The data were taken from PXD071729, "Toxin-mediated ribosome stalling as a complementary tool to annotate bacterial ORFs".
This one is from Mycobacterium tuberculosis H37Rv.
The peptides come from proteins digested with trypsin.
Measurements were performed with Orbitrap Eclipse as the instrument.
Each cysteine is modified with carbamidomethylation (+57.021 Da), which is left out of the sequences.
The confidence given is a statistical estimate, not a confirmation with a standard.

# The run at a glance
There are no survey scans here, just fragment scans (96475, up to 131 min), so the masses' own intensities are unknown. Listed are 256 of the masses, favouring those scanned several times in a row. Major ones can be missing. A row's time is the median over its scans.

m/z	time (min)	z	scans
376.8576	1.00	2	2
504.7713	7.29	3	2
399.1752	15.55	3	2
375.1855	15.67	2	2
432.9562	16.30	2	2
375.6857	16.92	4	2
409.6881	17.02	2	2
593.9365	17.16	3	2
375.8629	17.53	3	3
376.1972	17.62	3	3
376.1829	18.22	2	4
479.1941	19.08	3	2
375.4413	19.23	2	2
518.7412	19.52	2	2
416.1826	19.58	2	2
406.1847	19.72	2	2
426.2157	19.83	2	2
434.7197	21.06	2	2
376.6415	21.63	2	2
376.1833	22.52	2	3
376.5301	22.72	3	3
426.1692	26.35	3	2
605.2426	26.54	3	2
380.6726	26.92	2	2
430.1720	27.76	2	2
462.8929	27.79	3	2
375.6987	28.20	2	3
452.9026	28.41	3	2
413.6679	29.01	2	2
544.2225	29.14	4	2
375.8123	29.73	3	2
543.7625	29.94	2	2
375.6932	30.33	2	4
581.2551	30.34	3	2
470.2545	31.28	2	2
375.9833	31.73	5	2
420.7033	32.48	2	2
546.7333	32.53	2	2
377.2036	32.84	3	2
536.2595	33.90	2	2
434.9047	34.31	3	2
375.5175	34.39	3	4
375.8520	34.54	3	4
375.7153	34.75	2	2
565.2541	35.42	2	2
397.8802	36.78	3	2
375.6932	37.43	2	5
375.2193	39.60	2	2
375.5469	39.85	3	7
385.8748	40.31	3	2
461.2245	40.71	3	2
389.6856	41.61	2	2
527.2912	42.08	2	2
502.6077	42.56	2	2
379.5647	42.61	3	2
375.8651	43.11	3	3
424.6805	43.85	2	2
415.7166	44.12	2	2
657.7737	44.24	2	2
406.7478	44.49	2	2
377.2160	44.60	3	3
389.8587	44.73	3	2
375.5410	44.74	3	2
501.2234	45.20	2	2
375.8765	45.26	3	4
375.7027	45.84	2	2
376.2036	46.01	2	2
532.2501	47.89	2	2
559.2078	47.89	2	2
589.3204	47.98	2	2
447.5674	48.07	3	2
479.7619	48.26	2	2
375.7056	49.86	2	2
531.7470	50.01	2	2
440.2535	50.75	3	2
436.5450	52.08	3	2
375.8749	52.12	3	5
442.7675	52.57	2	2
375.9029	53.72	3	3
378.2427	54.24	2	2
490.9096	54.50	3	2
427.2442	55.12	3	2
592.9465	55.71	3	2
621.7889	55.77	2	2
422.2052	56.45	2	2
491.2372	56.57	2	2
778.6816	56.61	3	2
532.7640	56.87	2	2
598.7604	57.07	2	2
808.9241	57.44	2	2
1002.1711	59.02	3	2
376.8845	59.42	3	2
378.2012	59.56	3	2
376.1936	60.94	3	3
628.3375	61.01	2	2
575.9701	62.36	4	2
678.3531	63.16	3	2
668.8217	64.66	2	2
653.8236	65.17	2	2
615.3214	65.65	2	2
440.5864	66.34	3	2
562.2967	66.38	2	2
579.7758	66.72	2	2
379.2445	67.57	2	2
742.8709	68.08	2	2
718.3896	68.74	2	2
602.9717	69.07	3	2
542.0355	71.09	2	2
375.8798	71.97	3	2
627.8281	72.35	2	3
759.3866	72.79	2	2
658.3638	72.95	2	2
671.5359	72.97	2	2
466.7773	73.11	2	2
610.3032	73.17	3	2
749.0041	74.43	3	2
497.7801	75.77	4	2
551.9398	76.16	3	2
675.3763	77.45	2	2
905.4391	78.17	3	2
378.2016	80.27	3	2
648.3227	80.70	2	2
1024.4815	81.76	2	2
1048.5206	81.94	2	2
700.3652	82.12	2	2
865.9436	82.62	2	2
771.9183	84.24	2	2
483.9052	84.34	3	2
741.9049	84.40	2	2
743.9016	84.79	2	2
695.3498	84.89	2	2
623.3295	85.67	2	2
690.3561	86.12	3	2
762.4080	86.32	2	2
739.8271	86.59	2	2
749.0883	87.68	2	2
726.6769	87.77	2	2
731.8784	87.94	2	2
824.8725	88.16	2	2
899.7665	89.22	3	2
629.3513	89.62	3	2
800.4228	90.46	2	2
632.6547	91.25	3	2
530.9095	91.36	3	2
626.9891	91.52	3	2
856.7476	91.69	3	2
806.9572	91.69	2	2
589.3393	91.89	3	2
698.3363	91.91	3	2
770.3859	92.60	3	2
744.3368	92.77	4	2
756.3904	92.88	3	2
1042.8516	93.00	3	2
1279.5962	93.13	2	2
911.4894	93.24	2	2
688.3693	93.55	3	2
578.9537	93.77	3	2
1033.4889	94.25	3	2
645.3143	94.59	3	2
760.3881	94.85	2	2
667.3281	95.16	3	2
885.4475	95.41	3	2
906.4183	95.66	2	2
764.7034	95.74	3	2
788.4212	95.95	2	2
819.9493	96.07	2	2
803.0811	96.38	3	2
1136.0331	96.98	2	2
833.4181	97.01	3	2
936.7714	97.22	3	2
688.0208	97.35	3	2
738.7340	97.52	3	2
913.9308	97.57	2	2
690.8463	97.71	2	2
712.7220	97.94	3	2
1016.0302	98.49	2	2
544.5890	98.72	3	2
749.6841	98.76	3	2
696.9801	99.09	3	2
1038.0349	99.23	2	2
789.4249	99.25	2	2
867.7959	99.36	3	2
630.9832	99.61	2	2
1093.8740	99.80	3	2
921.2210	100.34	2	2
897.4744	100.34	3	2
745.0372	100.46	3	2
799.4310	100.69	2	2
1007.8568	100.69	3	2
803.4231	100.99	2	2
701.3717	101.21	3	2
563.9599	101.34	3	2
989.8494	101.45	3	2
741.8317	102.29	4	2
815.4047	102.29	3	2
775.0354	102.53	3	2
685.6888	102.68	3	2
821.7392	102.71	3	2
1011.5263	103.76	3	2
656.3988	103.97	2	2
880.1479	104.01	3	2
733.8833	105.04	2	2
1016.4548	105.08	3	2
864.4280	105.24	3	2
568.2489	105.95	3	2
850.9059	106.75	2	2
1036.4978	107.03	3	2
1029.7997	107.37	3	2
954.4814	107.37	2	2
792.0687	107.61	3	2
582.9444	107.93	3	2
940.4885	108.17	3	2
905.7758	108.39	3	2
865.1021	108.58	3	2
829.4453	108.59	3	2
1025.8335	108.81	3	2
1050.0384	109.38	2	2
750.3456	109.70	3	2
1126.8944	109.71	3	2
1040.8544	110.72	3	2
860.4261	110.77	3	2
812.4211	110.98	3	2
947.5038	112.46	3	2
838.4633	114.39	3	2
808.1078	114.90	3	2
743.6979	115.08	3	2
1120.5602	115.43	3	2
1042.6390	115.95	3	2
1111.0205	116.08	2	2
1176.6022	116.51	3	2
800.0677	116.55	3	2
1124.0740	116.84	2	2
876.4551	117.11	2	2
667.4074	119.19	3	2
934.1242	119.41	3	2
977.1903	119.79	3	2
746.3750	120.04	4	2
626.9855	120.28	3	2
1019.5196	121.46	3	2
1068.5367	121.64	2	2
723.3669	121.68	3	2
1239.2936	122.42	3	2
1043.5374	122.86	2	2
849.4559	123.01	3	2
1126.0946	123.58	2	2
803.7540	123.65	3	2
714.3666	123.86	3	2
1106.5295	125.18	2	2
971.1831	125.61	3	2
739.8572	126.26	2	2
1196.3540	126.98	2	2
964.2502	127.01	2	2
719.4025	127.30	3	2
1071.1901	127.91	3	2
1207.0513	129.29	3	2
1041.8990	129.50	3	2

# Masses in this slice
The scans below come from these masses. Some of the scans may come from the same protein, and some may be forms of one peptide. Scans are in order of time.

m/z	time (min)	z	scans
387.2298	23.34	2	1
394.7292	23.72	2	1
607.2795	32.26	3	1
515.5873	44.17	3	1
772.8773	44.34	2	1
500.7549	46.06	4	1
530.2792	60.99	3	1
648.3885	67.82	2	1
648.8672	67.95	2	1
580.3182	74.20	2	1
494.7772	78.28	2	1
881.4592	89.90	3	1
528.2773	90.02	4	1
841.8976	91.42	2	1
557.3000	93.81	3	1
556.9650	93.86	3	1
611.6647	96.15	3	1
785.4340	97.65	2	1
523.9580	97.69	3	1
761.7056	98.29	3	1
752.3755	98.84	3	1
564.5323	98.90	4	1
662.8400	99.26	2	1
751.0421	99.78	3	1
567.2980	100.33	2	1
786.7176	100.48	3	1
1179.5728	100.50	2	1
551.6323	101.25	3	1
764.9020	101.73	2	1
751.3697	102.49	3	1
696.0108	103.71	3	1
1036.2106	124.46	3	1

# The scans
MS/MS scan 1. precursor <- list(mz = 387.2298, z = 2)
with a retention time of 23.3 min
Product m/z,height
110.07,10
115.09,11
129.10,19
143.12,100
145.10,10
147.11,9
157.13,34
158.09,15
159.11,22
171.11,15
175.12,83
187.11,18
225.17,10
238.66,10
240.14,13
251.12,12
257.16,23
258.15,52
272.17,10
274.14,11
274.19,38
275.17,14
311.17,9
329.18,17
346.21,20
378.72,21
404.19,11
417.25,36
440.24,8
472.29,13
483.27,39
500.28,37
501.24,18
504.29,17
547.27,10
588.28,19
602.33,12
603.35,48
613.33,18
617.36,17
Candidates, best first:
1) AVSVAAQK [secure]
Protein: Conserved protein (Rv0078B, I6X8G2)
What each peak is:
129.10  y1-H2O
143.12  a2
147.11  y1
171.11  b2
240.14  b3-H2O
257.16  y2-H2O
258.15  b3
275.17  y2
329.18  y3-NH3
346.21  y3
417.25  y4
603.35  y6

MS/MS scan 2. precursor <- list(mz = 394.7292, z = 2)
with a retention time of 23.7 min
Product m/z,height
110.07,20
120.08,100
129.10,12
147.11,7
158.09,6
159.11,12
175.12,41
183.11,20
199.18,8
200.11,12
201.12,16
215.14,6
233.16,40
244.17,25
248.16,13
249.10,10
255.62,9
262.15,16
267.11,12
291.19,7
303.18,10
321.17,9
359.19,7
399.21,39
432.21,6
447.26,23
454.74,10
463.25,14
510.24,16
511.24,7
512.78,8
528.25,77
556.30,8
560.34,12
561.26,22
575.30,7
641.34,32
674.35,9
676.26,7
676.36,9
Candidates, best first:
1) EVIAQTK [probable]
Protein: UDP-N-acetylmuramoyl-tripeptide--D-alanyl-D-alanine ligase (murF, P9WJL1)
What each peak is:
129.10  y1-H2O
147.11  y1
201.12  a2
248.16  y2
359.19  y3-NH3
447.26  y4
560.34  y5

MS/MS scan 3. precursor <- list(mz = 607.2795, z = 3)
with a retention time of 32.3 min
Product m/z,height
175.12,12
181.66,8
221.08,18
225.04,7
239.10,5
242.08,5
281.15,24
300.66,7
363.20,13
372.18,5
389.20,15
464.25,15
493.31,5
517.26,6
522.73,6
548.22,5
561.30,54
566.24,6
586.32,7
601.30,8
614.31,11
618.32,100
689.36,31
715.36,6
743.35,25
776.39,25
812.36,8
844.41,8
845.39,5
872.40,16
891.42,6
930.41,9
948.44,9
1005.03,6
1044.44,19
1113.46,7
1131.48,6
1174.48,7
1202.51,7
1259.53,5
Candidates, best first:
1) MTRPGAEEGDSAGPTSTR [secure]
Protein: Conserved protein (Rv0078B, I6X8G2)
What each peak is:
175.12  y1
281.15  y5++
300.66  y6-H2O++
363.20  y3
372.18  b7++
389.20  b3
464.25  y4
522.73  b10++
561.30  y5
566.24  b11++
601.30  y6-NH3
614.31  b6
618.32  y6
689.36  y7
715.36  a7
743.35  b7
776.39  y8
872.40  b8
891.42  y9
948.44  y10
1044.44  b10
1113.46  b11-H2O
1131.48  b11
1202.51  b12
1259.53  b13

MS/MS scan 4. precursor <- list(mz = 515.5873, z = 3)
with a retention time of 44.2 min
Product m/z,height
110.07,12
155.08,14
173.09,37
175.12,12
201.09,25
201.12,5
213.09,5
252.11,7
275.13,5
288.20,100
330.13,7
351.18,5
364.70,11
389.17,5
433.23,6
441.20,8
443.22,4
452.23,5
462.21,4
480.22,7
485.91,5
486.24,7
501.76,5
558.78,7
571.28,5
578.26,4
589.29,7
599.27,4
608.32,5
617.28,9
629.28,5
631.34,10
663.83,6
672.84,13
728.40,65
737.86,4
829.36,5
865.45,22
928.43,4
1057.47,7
Candidates, best first:
1) AEEVNHHPDIDIR [secure]
Protein: Putative pterin-4-alpha-carbinolamine dehydratase (Rv1159A, P9WI93)
What each peak is:
110.07  immonium H
173.09  a2
175.12  y1
201.09  b2
213.09  internal PD
252.11  internal NH
275.13  internal HH
288.20  y2
330.13  b3
351.18  internal VNH
364.70  y6++
389.17  internal NHH
433.23  y7++
441.20  internal PDID
480.22  internal EVNH
501.76  y8++
558.78  y9++
608.32  y10++
629.28  b11++
631.34  y5
663.83  y11-H2O++
672.84  y11++
728.40  y6
865.45  y7

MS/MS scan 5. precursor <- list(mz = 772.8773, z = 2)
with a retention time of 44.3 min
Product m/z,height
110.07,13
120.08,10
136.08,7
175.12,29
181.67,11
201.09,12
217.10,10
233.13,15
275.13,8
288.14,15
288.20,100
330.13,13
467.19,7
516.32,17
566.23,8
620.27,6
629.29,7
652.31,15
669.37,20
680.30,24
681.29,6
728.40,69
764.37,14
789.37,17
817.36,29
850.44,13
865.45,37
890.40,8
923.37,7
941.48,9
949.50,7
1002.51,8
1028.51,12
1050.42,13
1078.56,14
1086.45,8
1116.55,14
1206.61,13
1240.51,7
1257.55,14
The same neutral mass as scan 4, at another charge and at about the same time. Recurring here: that scan's b2, b3, b11++, y1, y2, y6 and y7.
Candidates, best first:
1) AEEVNHHPDIDIR [secure]
Protein: Putative pterin-4-alpha-carbinolamine dehydratase (Rv1159A, P9WI93)
What each peak is:
110.07  immonium H
175.12  y1
201.09  b2
275.13  internal HH
288.20  y2
330.13  b3
516.32  y4
620.27  b11-H2O++
629.29  b11++
680.30  b6
728.40  y6
764.37  prec-NH3++
789.37  a7
817.36  b7
865.45  y7
1002.51  y8
1116.55  y9
1240.51  b11-NH3
1257.55  b11

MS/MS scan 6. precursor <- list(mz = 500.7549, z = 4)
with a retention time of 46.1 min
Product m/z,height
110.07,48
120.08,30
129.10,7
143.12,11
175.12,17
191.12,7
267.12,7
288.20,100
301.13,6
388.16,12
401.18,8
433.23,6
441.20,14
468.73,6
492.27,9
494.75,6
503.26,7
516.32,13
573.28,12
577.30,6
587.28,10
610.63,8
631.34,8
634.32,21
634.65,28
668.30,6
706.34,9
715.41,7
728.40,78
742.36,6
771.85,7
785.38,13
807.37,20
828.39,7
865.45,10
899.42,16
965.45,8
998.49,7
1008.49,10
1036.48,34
Compared with scan 4, the neutral mass is about 455.25 Da heavier. The peaks in common include scan 4's y1, y2, y5, y6, y7 and y7++. Shifted by that mass: that scan's b3 to 785.38 (b7 here).
Candidates, best first:
1) VAERAEEVNHHPDIDIR [secure]
Protein: Putative pterin-4-alpha-carbinolamine dehydratase (Rv1159A, P9WI93)
What each peak is:
110.07  immonium H
143.12  a2
175.12  y1
288.20  y2
433.23  y7++
441.20  internal PDID
516.32  y4
610.63  y15+++
631.34  y5
634.32  y16+++
634.65  y16+++ 13C
728.40  y6
785.38  b7
865.45  y7
998.49  b9

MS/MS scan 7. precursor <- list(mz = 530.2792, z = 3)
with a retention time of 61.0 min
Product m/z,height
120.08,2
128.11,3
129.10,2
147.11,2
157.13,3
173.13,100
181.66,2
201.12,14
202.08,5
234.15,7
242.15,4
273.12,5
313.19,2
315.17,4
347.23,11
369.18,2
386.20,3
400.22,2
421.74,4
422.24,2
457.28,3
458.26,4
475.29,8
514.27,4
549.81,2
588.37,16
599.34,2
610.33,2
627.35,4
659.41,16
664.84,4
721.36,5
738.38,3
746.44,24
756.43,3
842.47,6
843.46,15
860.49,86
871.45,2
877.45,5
Candidates, best first: unknown
Some peaks fit a peptide that may have been co-isolated: SINSALQLSK [z=2] - y1 147.11, b2 201.12, y2 234.15, b3 315.17, y3 347.23, y4 475.29, y5 588.37, y6 659.41, y7 746.44, y8 860.49

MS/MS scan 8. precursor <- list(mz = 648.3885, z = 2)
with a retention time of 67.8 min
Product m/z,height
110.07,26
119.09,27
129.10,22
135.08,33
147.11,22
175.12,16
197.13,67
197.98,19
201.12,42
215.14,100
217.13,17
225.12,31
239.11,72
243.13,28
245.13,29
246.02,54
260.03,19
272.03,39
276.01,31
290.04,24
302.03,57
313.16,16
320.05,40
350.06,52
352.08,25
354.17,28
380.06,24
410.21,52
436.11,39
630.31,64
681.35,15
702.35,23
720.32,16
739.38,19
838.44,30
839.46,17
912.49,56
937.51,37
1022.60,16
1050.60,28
Candidates, best first:
1) AELRPGDVVLVK [probable]
Protein: UDP-N-acetylmuramoyl-tripeptide--D-alanyl-D-alanine ligase (murF, P9WJL1)
What each peak is:
129.10  y1-H2O
147.11  y1
739.38  b7
838.44  b8
937.51  b9
1022.60  a10
1050.60  b10

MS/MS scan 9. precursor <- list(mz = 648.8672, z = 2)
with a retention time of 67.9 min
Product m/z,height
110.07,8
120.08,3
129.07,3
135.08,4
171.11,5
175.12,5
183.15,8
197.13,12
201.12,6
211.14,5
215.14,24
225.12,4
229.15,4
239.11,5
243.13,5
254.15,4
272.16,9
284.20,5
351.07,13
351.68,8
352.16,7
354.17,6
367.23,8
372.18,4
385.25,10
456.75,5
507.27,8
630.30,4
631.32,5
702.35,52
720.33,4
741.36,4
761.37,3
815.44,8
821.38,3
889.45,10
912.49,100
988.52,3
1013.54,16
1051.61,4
Candidates, best first:
1) LGITPLPNTAGSR [secure]
Protein: Thiazole synthase (thiG, P9WG73)
What each peak is:
129.07  internal AG
171.11  b2
175.12  y1
183.15  internal PL-CO
197.13  internal IT-H2O
211.14  internal PL
215.14  internal IT
254.15  internal GIT-H2O
272.16  internal GIT
284.20  b3
351.68  y7++
367.23  b4-H2O
385.25  b4
456.75  y9++
507.27  y10++
702.35  y7
815.44  y8
912.49  y9
1013.54  y10
Further peaks fit a co-eluting peptide: DVHIGPSDHVGWLDDRK [z=3] - b3 352.16, b8 821.38, y7 889.45, y8 988.52

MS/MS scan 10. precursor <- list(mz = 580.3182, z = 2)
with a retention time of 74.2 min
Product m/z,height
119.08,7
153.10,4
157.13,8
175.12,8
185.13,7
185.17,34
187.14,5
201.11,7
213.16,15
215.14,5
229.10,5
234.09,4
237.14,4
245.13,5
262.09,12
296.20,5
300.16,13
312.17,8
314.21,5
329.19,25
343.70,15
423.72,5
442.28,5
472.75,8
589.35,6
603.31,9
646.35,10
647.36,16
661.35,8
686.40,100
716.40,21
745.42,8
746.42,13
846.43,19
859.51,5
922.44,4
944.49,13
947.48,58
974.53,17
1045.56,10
Candidates, best first:
1) VITCPFIPGR [secure]
Protein: Toxin Rv0299 (Rv0299, O07226)
What each peak is:
175.12  y1
185.17  a2
187.14  internal IT-CO
213.16  b2
215.14  internal IT
234.09  internal TC-CO
245.13  internal PF
262.09  internal TC
296.20  b3-H2O
312.17  y3-NH3
314.21  b3
329.19  y3
343.70  y6++
423.72  y7++
442.28  y4
589.35  y5
686.40  y6
846.43  y7
947.48  y8

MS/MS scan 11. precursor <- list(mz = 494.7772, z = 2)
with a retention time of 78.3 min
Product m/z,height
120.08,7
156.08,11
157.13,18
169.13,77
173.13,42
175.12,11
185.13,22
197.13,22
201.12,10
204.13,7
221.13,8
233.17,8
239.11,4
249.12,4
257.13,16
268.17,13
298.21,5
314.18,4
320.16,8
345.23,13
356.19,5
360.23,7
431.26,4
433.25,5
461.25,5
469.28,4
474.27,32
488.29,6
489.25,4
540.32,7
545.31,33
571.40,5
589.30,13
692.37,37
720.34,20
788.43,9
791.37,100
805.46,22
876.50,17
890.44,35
Candidates, best first:
1) TVTFALVTH [probable]
Protein: Putative pterin-4-alpha-carbinolamine dehydratase (Rv1159A, P9WI93)
What each peak is:
120.08  immonium F
156.08  y1
173.13  a2
201.12  b2
239.11  y2-H2O
257.13  y2
356.19  y3
469.28  y4
540.32  y5
788.43  y7

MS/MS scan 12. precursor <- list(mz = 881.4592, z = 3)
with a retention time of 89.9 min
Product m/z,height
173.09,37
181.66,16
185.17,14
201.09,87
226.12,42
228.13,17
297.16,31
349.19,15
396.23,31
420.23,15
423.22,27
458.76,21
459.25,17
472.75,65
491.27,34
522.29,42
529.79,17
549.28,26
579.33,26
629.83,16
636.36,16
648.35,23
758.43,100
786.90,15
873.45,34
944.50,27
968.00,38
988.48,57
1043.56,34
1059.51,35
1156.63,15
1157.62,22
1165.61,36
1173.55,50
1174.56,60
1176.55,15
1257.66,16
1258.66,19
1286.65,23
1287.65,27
Candidates, best first:
1) AELPQAVPHSGAVVLNADDPAVAAMAK [probable]
Protein: UDP-N-acetylmuramoyl-tripeptide--D-alanyl-D-alanine ligase (murF, P9WJL1)
What each peak is:
173.09  a2
201.09  b2
226.12  internal PQ
228.13  internal LN
297.16  internal PQA
349.19  y3
396.23  internal PQAV
420.23  y4
491.27  y5
549.28  internal PHSGAV
758.43  y8
873.45  y9
988.48  y10
1059.51  y11
1173.55  y12
1174.56  y12 13C
1257.66  b13
1258.66  b13 13C
1286.65  y13
1287.65  y13 13C

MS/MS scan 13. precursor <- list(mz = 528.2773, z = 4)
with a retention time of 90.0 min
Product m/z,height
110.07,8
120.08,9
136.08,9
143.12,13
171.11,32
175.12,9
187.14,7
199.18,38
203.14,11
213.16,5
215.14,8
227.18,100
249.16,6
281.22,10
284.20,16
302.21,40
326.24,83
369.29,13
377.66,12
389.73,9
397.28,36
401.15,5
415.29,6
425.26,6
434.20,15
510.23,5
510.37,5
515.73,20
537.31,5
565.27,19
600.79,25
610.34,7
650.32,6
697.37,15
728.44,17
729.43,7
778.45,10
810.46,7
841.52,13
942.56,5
Candidates, best first:
1) RDSEHELYVAVLSNALHR at M+1 [secure]
Protein: Toxin Rv0299 (Rv0299, O07226)
What each peak is:
110.07  immonium H
136.08  immonium Y
175.12  y1
284.20  internal AVL
377.66  b6++
425.26  y3
434.20  b7++
515.73  b8++
565.27  b9++
600.79  b10++
610.34  y5
650.32  b11++
697.37  y6
810.46  y7

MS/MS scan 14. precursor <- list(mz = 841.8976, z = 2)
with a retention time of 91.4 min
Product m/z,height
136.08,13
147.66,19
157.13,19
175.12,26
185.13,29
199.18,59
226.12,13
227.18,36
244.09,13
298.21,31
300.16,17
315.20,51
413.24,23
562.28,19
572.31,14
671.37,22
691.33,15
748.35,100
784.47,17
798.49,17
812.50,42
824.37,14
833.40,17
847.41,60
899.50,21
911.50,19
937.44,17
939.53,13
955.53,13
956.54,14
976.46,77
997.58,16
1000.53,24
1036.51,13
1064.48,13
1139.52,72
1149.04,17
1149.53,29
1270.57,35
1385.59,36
Candidates, best first:
1) LALDMYEVGEQMQR [secure]
Protein: Conserved protein (Rv0078B, I6X8G2)
What each peak is:
136.08  immonium Y
157.13  a2
175.12  y1
185.13  b2
298.21  b3
300.16  internal ALD
413.24  b4
562.28  y4
691.33  y5
748.35  y6
847.41  y7
976.46  y8
1139.52  y9
1270.57  y10
1385.59  y11

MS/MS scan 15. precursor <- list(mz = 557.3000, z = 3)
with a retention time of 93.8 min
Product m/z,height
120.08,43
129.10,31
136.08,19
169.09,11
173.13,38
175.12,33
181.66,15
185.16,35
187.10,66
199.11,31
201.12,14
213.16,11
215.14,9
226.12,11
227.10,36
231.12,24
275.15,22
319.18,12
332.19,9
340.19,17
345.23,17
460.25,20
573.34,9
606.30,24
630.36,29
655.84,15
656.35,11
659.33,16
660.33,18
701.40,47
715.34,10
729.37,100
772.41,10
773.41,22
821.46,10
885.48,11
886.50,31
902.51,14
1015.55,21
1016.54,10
Candidates, best first:
1) SIKFPTFM[Oxidation]AGIDAVR at M+1 [secure]
Protein: Putative pterin-4-alpha-carbinolamine dehydratase (Rv1159A, P9WI93)
What each peak is:
120.08  immonium F
173.13  a2
175.12  y1
201.12  b2
345.23  y3
460.25  y4
573.34  b5
630.36  y6
701.40  y7
821.46  b7

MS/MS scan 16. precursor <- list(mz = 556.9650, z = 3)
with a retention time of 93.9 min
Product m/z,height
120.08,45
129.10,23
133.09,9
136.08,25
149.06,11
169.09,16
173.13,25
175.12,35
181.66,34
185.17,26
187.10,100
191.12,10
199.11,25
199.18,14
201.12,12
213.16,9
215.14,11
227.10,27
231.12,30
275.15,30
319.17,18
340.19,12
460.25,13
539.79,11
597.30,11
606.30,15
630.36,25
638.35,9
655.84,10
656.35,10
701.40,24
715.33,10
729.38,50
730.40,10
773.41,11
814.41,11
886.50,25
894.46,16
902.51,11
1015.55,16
Candidates, best first:
1) SIKFPTFM[Oxidation]AGIDAVR [probable]
Protein: Putative pterin-4-alpha-carbinolamine dehydratase (Rv1159A, P9WI93)
What each peak is:
120.08  immonium F
173.13  a2
175.12  y1
201.12  b2
460.25  y4
597.30  y11++
630.36  y6
701.40  y7

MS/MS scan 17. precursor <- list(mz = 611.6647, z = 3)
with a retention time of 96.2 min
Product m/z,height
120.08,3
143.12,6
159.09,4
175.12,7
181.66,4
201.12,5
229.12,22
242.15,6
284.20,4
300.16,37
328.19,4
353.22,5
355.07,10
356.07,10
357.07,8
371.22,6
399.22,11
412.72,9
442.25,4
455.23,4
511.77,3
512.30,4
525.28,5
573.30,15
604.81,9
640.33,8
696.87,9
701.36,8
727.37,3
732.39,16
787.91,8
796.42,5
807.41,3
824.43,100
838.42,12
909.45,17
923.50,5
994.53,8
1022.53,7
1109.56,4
Candidates, best first:
1) AGLQALAWIAHQPEATR [secure]
Protein: UDP-N-acetylmuramoyl-tripeptide--D-alanyl-D-alanine ligase (murF, P9WJL1)
What each peak is:
159.09  immonium W
175.12  y1
242.15  b3
442.25  internal ALAW
455.23  y8++
511.77  y9++
573.30  y5
604.81  y10++
640.33  y11++
696.87  y12++
701.36  y6
732.39  y13++
787.91  y14-NH3++
796.42  y14++
838.42  y7
909.45  y8
1022.53  y9
Further peaks fit a co-eluting peptide: LDAVPYLFER [z=2] - b2 229.12, b3 300.16, b4 399.22, y5 727.37, y6 824.43, y7 923.50, y8 994.53, y9 1109.56

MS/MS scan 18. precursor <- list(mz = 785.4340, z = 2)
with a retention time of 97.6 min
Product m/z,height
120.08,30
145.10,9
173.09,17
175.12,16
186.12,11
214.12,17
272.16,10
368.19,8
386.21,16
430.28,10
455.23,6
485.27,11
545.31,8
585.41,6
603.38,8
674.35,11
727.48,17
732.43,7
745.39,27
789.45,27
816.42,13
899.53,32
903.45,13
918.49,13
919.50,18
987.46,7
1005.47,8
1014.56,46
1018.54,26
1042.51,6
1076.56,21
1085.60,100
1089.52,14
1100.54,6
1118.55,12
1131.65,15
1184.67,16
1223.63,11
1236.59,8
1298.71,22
Candidates, best first:
1) TAVNVADGDAALALLR [secure]
Protein: UDP-N-acetylmuramoyl-tripeptide--D-alanyl-D-alanine ligase (murF, P9WJL1)
What each peak is:
145.10  a2
173.09  b2
175.12  y1
186.12  internal VN-CO
214.12  internal VN
272.16  b3
368.19  b4-H2O
386.21  b4
485.27  b5
585.41  y5
727.48  y7
899.53  y9
1014.56  y10
1085.60  y11
1184.67  y12
1298.71  y13

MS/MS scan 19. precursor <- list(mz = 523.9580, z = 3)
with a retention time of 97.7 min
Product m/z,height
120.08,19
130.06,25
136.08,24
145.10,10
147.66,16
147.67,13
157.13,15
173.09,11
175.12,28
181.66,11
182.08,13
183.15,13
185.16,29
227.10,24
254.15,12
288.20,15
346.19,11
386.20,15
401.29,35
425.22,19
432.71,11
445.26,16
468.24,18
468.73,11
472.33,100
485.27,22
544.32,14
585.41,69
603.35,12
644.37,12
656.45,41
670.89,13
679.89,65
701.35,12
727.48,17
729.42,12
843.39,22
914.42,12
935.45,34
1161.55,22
Same neutral mass as scan 18, at another charge and at about the same time. The peaks in common include that scan's b2, b4, b5, y1, y5 and y7.
Candidates, best first:
1) TAVNVADGDAALALLR [secure]
Protein: UDP-N-acetylmuramoyl-tripeptide--D-alanyl-D-alanine ligase (murF, P9WJL1)
What each peak is:
145.10  a2
173.09  b2
175.12  y1
254.15  b3-H2O
288.20  y2
386.20  b4
401.29  y3
472.33  y4
485.27  b5
585.41  y5
656.45  y6
727.48  y7
843.39  b9
914.42  b10

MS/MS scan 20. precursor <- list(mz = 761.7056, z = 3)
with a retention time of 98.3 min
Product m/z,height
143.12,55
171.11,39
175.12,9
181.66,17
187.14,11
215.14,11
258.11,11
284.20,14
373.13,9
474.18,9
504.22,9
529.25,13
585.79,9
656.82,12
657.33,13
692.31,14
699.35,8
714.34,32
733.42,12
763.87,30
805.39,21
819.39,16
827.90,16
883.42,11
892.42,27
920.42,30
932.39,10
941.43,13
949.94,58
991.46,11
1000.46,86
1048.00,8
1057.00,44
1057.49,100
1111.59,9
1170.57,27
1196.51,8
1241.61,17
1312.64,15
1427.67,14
Candidates, best first:
1) AVLTDEQVDAALHDLNGW[Dioxidation]QR [probable]
Protein: Putative pterin-4-alpha-carbinolamine dehydratase (Rv1159A, P9WI93)
What each peak is:
143.12  a2
171.11  b2
175.12  y1
187.14  internal LT-CO
215.14  internal LT
258.11  internal EQ
284.20  b3
373.13  internal DEQ
474.18  internal TDEQ
504.22  y3-NH3
529.25  y8++
585.79  y9++
656.82  y11++
657.33  y11++ 13C
692.31  y5
714.34  y12++
763.87  y13++
805.39  y6
819.39  y14-NH3++
827.90  y14++
883.42  y15-H2O++
892.42  y15++
920.42  y7
941.43  y16-NH3++
949.94  y16++
991.46  y17-H2O++
1000.46  y17++
1048.00  y18-H2O++
1057.00  y18++
1057.49  y8
1170.57  y9
1241.61  y10
1312.64  y11
1427.67  y12

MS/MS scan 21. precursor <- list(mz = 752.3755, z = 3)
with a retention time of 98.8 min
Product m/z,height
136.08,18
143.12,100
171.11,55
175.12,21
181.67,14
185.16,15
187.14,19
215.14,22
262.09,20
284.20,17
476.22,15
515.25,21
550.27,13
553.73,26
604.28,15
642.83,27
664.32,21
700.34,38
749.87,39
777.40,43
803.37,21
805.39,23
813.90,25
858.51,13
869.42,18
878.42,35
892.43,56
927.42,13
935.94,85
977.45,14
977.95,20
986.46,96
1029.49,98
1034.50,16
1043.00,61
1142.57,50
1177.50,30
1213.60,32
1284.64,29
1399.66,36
Relative to scan 20, this peptide measures about 27.99 Da lighter. Recurring here: that scan's b2, b3 and y1. Moved by the same mass, divided by the ion's charge: that scan's y5 to 664.32, y6 to 777.40, y7 to 892.43, y8 to 1029.49, y8++ to 515.25.
Candidates, best first:
1) AVLTDEQVDAALHDLNGW[Trp->Kynurenin]QR [probable]
Protein: Putative pterin-4-alpha-carbinolamine dehydratase (Rv1159A, P9WI93)
What each peak is:
143.12  a2
171.11  b2
175.12  y1
187.14  internal LT-CO
215.14  internal LT
284.20  b3
476.22  y3-NH3
515.25  y8++
550.27  y4
642.83  y11++
664.32  y5
700.34  y12++
749.87  y13++
777.40  y6
805.39  y14-NH3++
813.90  y14++
869.42  y15-H2O++
878.42  y15++
892.43  y7
927.42  y16-NH3++
935.94  y16++
977.45  y17-H2O++
977.95  y17-NH3++
986.46  y17++
1029.49  y8
1034.50  y18-NH3++
1043.00  y18++
1142.57  y9
1213.60  y10
1284.64  y11
1399.66  y12

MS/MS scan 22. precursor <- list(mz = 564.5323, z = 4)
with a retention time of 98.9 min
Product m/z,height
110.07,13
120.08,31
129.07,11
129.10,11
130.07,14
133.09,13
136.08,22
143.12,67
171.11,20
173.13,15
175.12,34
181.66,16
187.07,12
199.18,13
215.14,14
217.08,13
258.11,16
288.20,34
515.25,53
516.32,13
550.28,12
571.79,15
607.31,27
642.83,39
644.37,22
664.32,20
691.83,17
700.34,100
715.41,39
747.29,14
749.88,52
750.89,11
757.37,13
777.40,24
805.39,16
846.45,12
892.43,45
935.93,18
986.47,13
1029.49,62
The same neutral mass as scan 21, at another charge and at about the same time. Shared peaks include that scan's y7, y8, y8++, y11++, y12++, y13++, y16++ and y17++.
Candidates, best first:
1) AVLTDEQVDAALHDLNGW[Trp->Kynurenin]QR [probable]
Protein: Putative pterin-4-alpha-carbinolamine dehydratase (Rv1159A, P9WI93)
What each peak is:
110.07  immonium H
143.12  a2
171.11  b2
175.12  y1
187.07  internal DA
215.14  internal LT
217.08  internal TD
258.11  internal EQ
515.25  y8++
550.28  y4
571.79  y9++
607.31  y10++
642.83  y11++
664.32  y5
691.83  y12-NH3++
700.34  y12++
749.88  y13++
757.37  b7
777.40  y6
805.39  y14-NH3++
892.43  y7
935.93  y16++
986.47  y17++
1029.49  y8

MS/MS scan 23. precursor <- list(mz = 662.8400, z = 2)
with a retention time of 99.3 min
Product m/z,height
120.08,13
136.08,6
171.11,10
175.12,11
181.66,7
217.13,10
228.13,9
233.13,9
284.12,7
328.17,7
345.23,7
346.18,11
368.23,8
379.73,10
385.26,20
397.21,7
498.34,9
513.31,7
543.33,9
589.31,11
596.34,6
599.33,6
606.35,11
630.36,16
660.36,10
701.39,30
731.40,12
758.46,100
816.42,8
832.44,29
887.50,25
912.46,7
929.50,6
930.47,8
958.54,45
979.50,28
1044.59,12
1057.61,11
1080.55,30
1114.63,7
Against scan 16, the neutral mass is about 344.21 Da lighter. The peaks in common include scan 16's y1, y6 and y7.
Candidates, best first:
1) FPTFMAGIDAVR [secure]
Protein: Putative pterin-4-alpha-carbinolamine dehydratase (Rv1159A, P9WI93)
What each peak is:
120.08  immonium F
175.12  y1
217.13  a2
328.17  b3-H2O
345.23  y3
346.18  b3
589.31  y11++
630.36  y6
701.39  y7
832.44  y8
979.50  y9
1080.55  y10
Further peaks fit a co-eluting peptide: VQTAITMGQVAEPYLPLR [z=3] - b2 228.13, y3 385.26, y4 498.34, b5 513.31, y6 758.46, y7 887.50, b9 930.47, y8 958.54, y9 1057.61

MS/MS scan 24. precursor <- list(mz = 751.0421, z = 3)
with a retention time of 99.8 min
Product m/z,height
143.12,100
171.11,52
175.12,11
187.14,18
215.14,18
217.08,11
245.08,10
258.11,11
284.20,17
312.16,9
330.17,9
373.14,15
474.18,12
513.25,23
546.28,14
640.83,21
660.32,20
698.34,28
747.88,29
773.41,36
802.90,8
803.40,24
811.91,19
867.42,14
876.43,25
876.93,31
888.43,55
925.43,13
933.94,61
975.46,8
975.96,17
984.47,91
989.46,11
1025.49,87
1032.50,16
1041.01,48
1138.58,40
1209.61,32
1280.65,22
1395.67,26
Compared with scan 22, this peptide measures about 4.00 Da lighter. Recurring here: scan 22's b2 and y1. Shifted by that mass: that scan's y4 to 546.28, y5 to 660.32, y6 to 773.41, y7 to 888.43, y8 to 1025.49.
Candidates, best first:
1) AVLTDEQVDAALHDLNGWQR [secure]
Protein: Putative pterin-4-alpha-carbinolamine dehydratase (Rv1159A, P9WI93)
What each peak is:
143.12  a2
171.11  b2
175.12  y1
187.14  internal LT-CO
215.14  internal LT
217.08  internal TD
245.08  internal DE
258.11  internal EQ
284.20  b3
312.16  internal LTD-H2O
330.17  internal LTD
373.14  internal DEQ
474.18  internal TDEQ
513.25  y8++
546.28  y4
640.83  y11++
660.32  y5
698.34  y12++
747.88  y13++
773.41  y6
802.90  y14-H2O++
803.40  y14-NH3++
811.91  y14++
867.42  y15-H2O++
876.43  y15++
876.93  y15++ 13C
888.43  y7
925.43  y16-NH3++
933.94  y16++
975.46  y17-H2O++
975.96  y17-NH3++
984.47  y17++
1025.49  y8
1032.50  y18-NH3++
1041.01  y18++
1138.58  y9
1209.61  y10
1280.65  y11
1395.67  y12

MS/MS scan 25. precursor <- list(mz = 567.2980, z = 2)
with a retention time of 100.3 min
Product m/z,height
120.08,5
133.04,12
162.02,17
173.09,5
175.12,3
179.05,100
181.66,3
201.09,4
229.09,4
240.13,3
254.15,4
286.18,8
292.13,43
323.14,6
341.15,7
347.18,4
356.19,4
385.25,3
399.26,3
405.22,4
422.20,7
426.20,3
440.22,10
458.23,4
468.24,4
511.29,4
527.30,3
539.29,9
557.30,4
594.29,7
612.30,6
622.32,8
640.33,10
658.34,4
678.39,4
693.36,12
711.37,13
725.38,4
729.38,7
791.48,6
Candidates, best first:
1) EAASVVTALLC [secure]
Protein: Toxin Rv0299 (Rv0299, O07226)
What each peak is:
133.04  immonium C(cam)
173.09  a2
179.05  y1
201.09  b2
286.18  internal SVV
292.13  y2
341.15  b4-H2O
385.25  internal VTAL
399.26  internal TALL
405.22  y3
440.22  b5-H2O
458.23  b5
539.29  b6-H2O
557.30  b6
640.33  b7-H2O
658.34  b7
711.37  b8-H2O
729.38  b8

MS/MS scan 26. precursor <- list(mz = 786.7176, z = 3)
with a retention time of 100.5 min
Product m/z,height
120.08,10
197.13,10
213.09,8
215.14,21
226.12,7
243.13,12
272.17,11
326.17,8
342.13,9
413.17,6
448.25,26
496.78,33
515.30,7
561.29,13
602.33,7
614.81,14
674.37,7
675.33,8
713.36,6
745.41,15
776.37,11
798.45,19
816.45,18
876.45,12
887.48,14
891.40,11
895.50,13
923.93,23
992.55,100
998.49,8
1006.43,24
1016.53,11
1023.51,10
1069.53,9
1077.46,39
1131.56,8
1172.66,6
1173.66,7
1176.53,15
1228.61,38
Candidates, best first:
1) ASNAAGLGAVADALVADDTCGSVRP [probable]
Protein: UDP-N-acetylmuramoyl-tripeptide--D-alanyl-D-alanine ligase (murF, P9WJL1)
What each peak is:
272.17  y2
515.30  y5
675.33  y6
713.36  b9
776.37  y7
891.40  y8
998.49  b12
1006.43  y9
1069.53  b13
1077.46  y10
1176.53  y11
Further peaks fit a co-eluting peptide: IAAGVYETAFAATVPPPVIEANR [z=3] - y5 602.33, y7 798.45, b9 876.45, y8 895.50, y9 992.55, b10 1023.51

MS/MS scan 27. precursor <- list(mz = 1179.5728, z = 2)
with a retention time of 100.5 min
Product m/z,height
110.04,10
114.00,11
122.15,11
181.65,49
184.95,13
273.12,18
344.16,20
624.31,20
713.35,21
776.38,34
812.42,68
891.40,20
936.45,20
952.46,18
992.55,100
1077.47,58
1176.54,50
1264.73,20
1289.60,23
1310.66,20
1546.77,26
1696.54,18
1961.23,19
Same neutral mass as scan 26, in a different charge state and at about the same time. Shared peaks include that scan's b9, y7, y8, y10 and y11.
Candidates, best first:
1) ASNAAGLGAVADALVADDTCGSVRP [probable]
Protein: UDP-N-acetylmuramoyl-tripeptide--D-alanyl-D-alanine ligase (murF, P9WJL1)
What each peak is:
273.12  b3
344.16  b4
624.31  b8-H2O
713.35  b9
776.38  y7
812.42  b10
891.40  y8
1077.47  y10
1176.54  y11
1289.60  y12

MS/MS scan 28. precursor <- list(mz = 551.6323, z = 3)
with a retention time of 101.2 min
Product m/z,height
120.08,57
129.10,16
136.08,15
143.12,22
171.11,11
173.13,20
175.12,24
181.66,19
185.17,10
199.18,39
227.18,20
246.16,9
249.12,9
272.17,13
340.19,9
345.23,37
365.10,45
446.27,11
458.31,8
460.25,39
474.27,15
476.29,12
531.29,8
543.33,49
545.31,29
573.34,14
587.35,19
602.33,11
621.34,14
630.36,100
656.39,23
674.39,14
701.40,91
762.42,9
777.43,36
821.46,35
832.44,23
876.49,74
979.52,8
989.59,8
Against scan 16, the neutral mass is about 16.00 Da lighter. Shared peaks include that scan's y1, y4, y6 and y7.
Candidates, best first:
1) SIKFPTFMAGIDAVR [secure]
Protein: Putative pterin-4-alpha-carbinolamine dehydratase (Rv1159A, P9WI93)
What each peak is:
120.08  immonium F
143.12  internal GI-CO
171.11  internal GI
173.13  a2
175.12  y1
249.12  internal TF
345.23  y3
460.25  y4
474.27  internal KFPT
476.29  b4
573.34  b5
630.36  y6
656.39  b6-H2O
674.39  b6
701.40  y7
821.46  b7
832.44  y8

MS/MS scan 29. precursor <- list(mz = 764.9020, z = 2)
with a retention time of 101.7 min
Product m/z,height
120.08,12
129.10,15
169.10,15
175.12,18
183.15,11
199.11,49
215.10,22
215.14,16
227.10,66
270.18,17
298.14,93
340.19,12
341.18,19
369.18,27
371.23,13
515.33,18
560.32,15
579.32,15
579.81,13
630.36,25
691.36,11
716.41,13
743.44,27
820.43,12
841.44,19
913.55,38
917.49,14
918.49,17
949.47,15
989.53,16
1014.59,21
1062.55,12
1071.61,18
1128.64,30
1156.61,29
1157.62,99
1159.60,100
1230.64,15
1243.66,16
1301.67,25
Candidates, best first:
1) VDADGGTGLLDLLNR [secure]
Protein: Thiazole synthase (thiG, P9WG73)
What each peak is:
175.12  y1
215.10  b2
515.33  y4
630.36  y5
743.44  y6
913.55  y8
1014.59  y9
1071.61  y10
1128.64  y11
1243.66  y12
Further peaks fit a co-eluting peptide: GVLTPAAAMGDALLAR [z=2] - b3 270.18, b4 371.23, y9 917.49, y12 1156.61

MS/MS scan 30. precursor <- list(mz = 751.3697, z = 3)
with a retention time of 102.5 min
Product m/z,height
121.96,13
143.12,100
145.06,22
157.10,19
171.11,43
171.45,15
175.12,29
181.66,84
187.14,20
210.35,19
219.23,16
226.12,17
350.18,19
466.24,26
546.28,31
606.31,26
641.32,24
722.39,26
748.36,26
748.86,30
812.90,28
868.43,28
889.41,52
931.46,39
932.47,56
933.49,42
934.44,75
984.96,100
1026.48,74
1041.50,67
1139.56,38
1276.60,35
Compared with scan 24, the neutral mass is about 0.98 Da heavier. The peaks in common include that scan's b2, y1 and y4. Moved by the same mass, divided by the ion's charge: that scan's y7 to 889.41, y8 to 1026.48, y9 to 1139.56, y11++ to 641.32, y13++ to 748.36.
Candidates, best first:
1) AVLTDEQVDAALHDLN[Deamidated]GWQR [probable]
Protein: Putative pterin-4-alpha-carbinolamine dehydratase (Rv1159A, P9WI93)
What each peak is:
143.12  a2
171.11  b2
175.12  y1
546.28  y4
641.32  y11++
748.36  y13++
748.86  y13++ 13C
889.41  y7
934.44  y16++
984.96  y17++
1026.48  y8
1041.50  y18++
1139.56  y9

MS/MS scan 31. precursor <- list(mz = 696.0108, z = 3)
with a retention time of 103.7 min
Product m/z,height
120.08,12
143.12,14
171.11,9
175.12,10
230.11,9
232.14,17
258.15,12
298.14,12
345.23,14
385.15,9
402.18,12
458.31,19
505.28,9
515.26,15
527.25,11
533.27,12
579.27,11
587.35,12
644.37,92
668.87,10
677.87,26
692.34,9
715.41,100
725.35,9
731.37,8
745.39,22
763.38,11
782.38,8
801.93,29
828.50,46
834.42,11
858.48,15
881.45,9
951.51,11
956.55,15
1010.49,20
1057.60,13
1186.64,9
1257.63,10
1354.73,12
Candidates, best first:
1) ERPNADVVEIEAAIDAW[Dioxidation]R [outside chance]
Protein: Conserved protein (Rv0078B, I6X8G2), if the peptide is right
What each peak is:
175.12  y1
692.34  y5
745.39  b14-H2O++
763.38  y6
782.38  b7
834.42  y7
881.45  b8
1010.49  b9

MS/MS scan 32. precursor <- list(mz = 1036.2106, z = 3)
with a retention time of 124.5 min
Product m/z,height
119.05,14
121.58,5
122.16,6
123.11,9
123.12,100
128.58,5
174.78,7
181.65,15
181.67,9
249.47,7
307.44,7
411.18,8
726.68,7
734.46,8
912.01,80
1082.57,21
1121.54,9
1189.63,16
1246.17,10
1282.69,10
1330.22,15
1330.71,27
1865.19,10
Candidates, best first: no peptide assigned

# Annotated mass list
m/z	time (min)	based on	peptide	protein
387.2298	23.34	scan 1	AVSVAAQK	Conserved protein (I6X8G2)
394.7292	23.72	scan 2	EVIAQTK	murF
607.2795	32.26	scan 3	MTRPGAEEGDSAGPTSTR	Conserved protein (I6X8G2)
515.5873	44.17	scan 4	AEEVNHHPDIDIR	Rv1159A
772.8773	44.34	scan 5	AEEVNHHPDIDIR	Rv1159A
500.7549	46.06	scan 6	VAERAEEVNHHPDIDIR	Rv1159A
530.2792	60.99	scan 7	unassigned	-
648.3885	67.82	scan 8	AELRPGDVVLVK	murF
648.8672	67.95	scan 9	LGITPLPNTAGSR	thiG
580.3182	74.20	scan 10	VITCPFIPGR	Rv0299
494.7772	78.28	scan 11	TVTFALVTH	Rv1159A
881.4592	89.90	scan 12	AELPQAVPHSGAVVLNADDPAVAAMAK	murF
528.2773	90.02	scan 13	RDSEHELYVAVLSNALHR at M+1	Rv0299
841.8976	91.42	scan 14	LALDMYEVGEQMQR	Conserved protein (I6X8G2)
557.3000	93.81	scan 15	SIKFPTFM[Oxidation]AGIDAVR at M+1	Rv1159A
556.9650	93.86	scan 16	SIKFPTFM[Oxidation]AGIDAVR	Rv1159A
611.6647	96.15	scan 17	AGLQALAWIAHQPEATR	murF
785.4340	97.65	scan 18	TAVNVADGDAALALLR	murF
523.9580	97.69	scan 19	TAVNVADGDAALALLR	murF
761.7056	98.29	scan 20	AVLTDEQVDAALHDLNGW[Dioxidation]QR	Rv1159A
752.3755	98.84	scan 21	AVLTDEQVDAALHDLNGW[Trp->Kynurenin]QR	Rv1159A
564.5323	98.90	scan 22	AVLTDEQVDAALHDLNGW[Trp->Kynurenin]QR	Rv1159A
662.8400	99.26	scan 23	FPTFMAGIDAVR	Rv1159A
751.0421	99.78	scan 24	AVLTDEQVDAALHDLNGWQR	Rv1159A
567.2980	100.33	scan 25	EAASVVTALLC	Rv0299
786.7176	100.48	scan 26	ASNAAGLGAVADALVADDTCGSVRP	murF
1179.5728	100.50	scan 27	ASNAAGLGAVADALVADDTCGSVRP	murF
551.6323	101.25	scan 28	SIKFPTFMAGIDAVR	Rv1159A
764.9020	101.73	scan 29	VDADGGTGLLDLLNR	thiG
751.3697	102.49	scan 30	AVLTDEQVDAALHDLN[Deamidated]GWQR	Rv1159A
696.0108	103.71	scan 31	ERPNADVVEIEAAIDAW[Dioxidation]R (only a guess)	Conserved protein (I6X8G2), if the peptide is right
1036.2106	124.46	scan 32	unassigned	-

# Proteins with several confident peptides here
- Scans 1, 3 and 14: 3 peptides of Conserved protein (Rv0078B, I6X8G2). These scans cover residues 2-9, 12-25 and 49-66 of its 68 residues. Scan 31 may belong here too.
- Scans 2, 8, 12, 17, 18, 19, 26 and 27: 6 peptides of UDP-N-acetylmuramoyl-tripeptide--D-alanyl-D-alanine ligase (murF, P9WJL1). These scans cover residues 225-258, 371-387 and 458-510 of its 510 residues.
- Scans 4, 5, 6, 11, 15, 16, 20, 21, 22, 23, 24, 28 and 30: 6 peptides of Putative pterin-4-alpha-carbinolamine dehydratase (Rv1159A, P9WI93). These scans cover residues 2-21, 29-43, 45-61 and 64-72 of its 94 residues.
- Scans 9 and 29: 2 peptides of Thiazole synthase (thiG, P9WG73). These scans cover residues 49-76 of its 252 residues.
- Scans 10, 13 and 25: 3 peptides of Toxin Rv0299 (Rv0299, O07226). These scans cover residues 11-28, 35-44 and 90-100 of its 100 residues.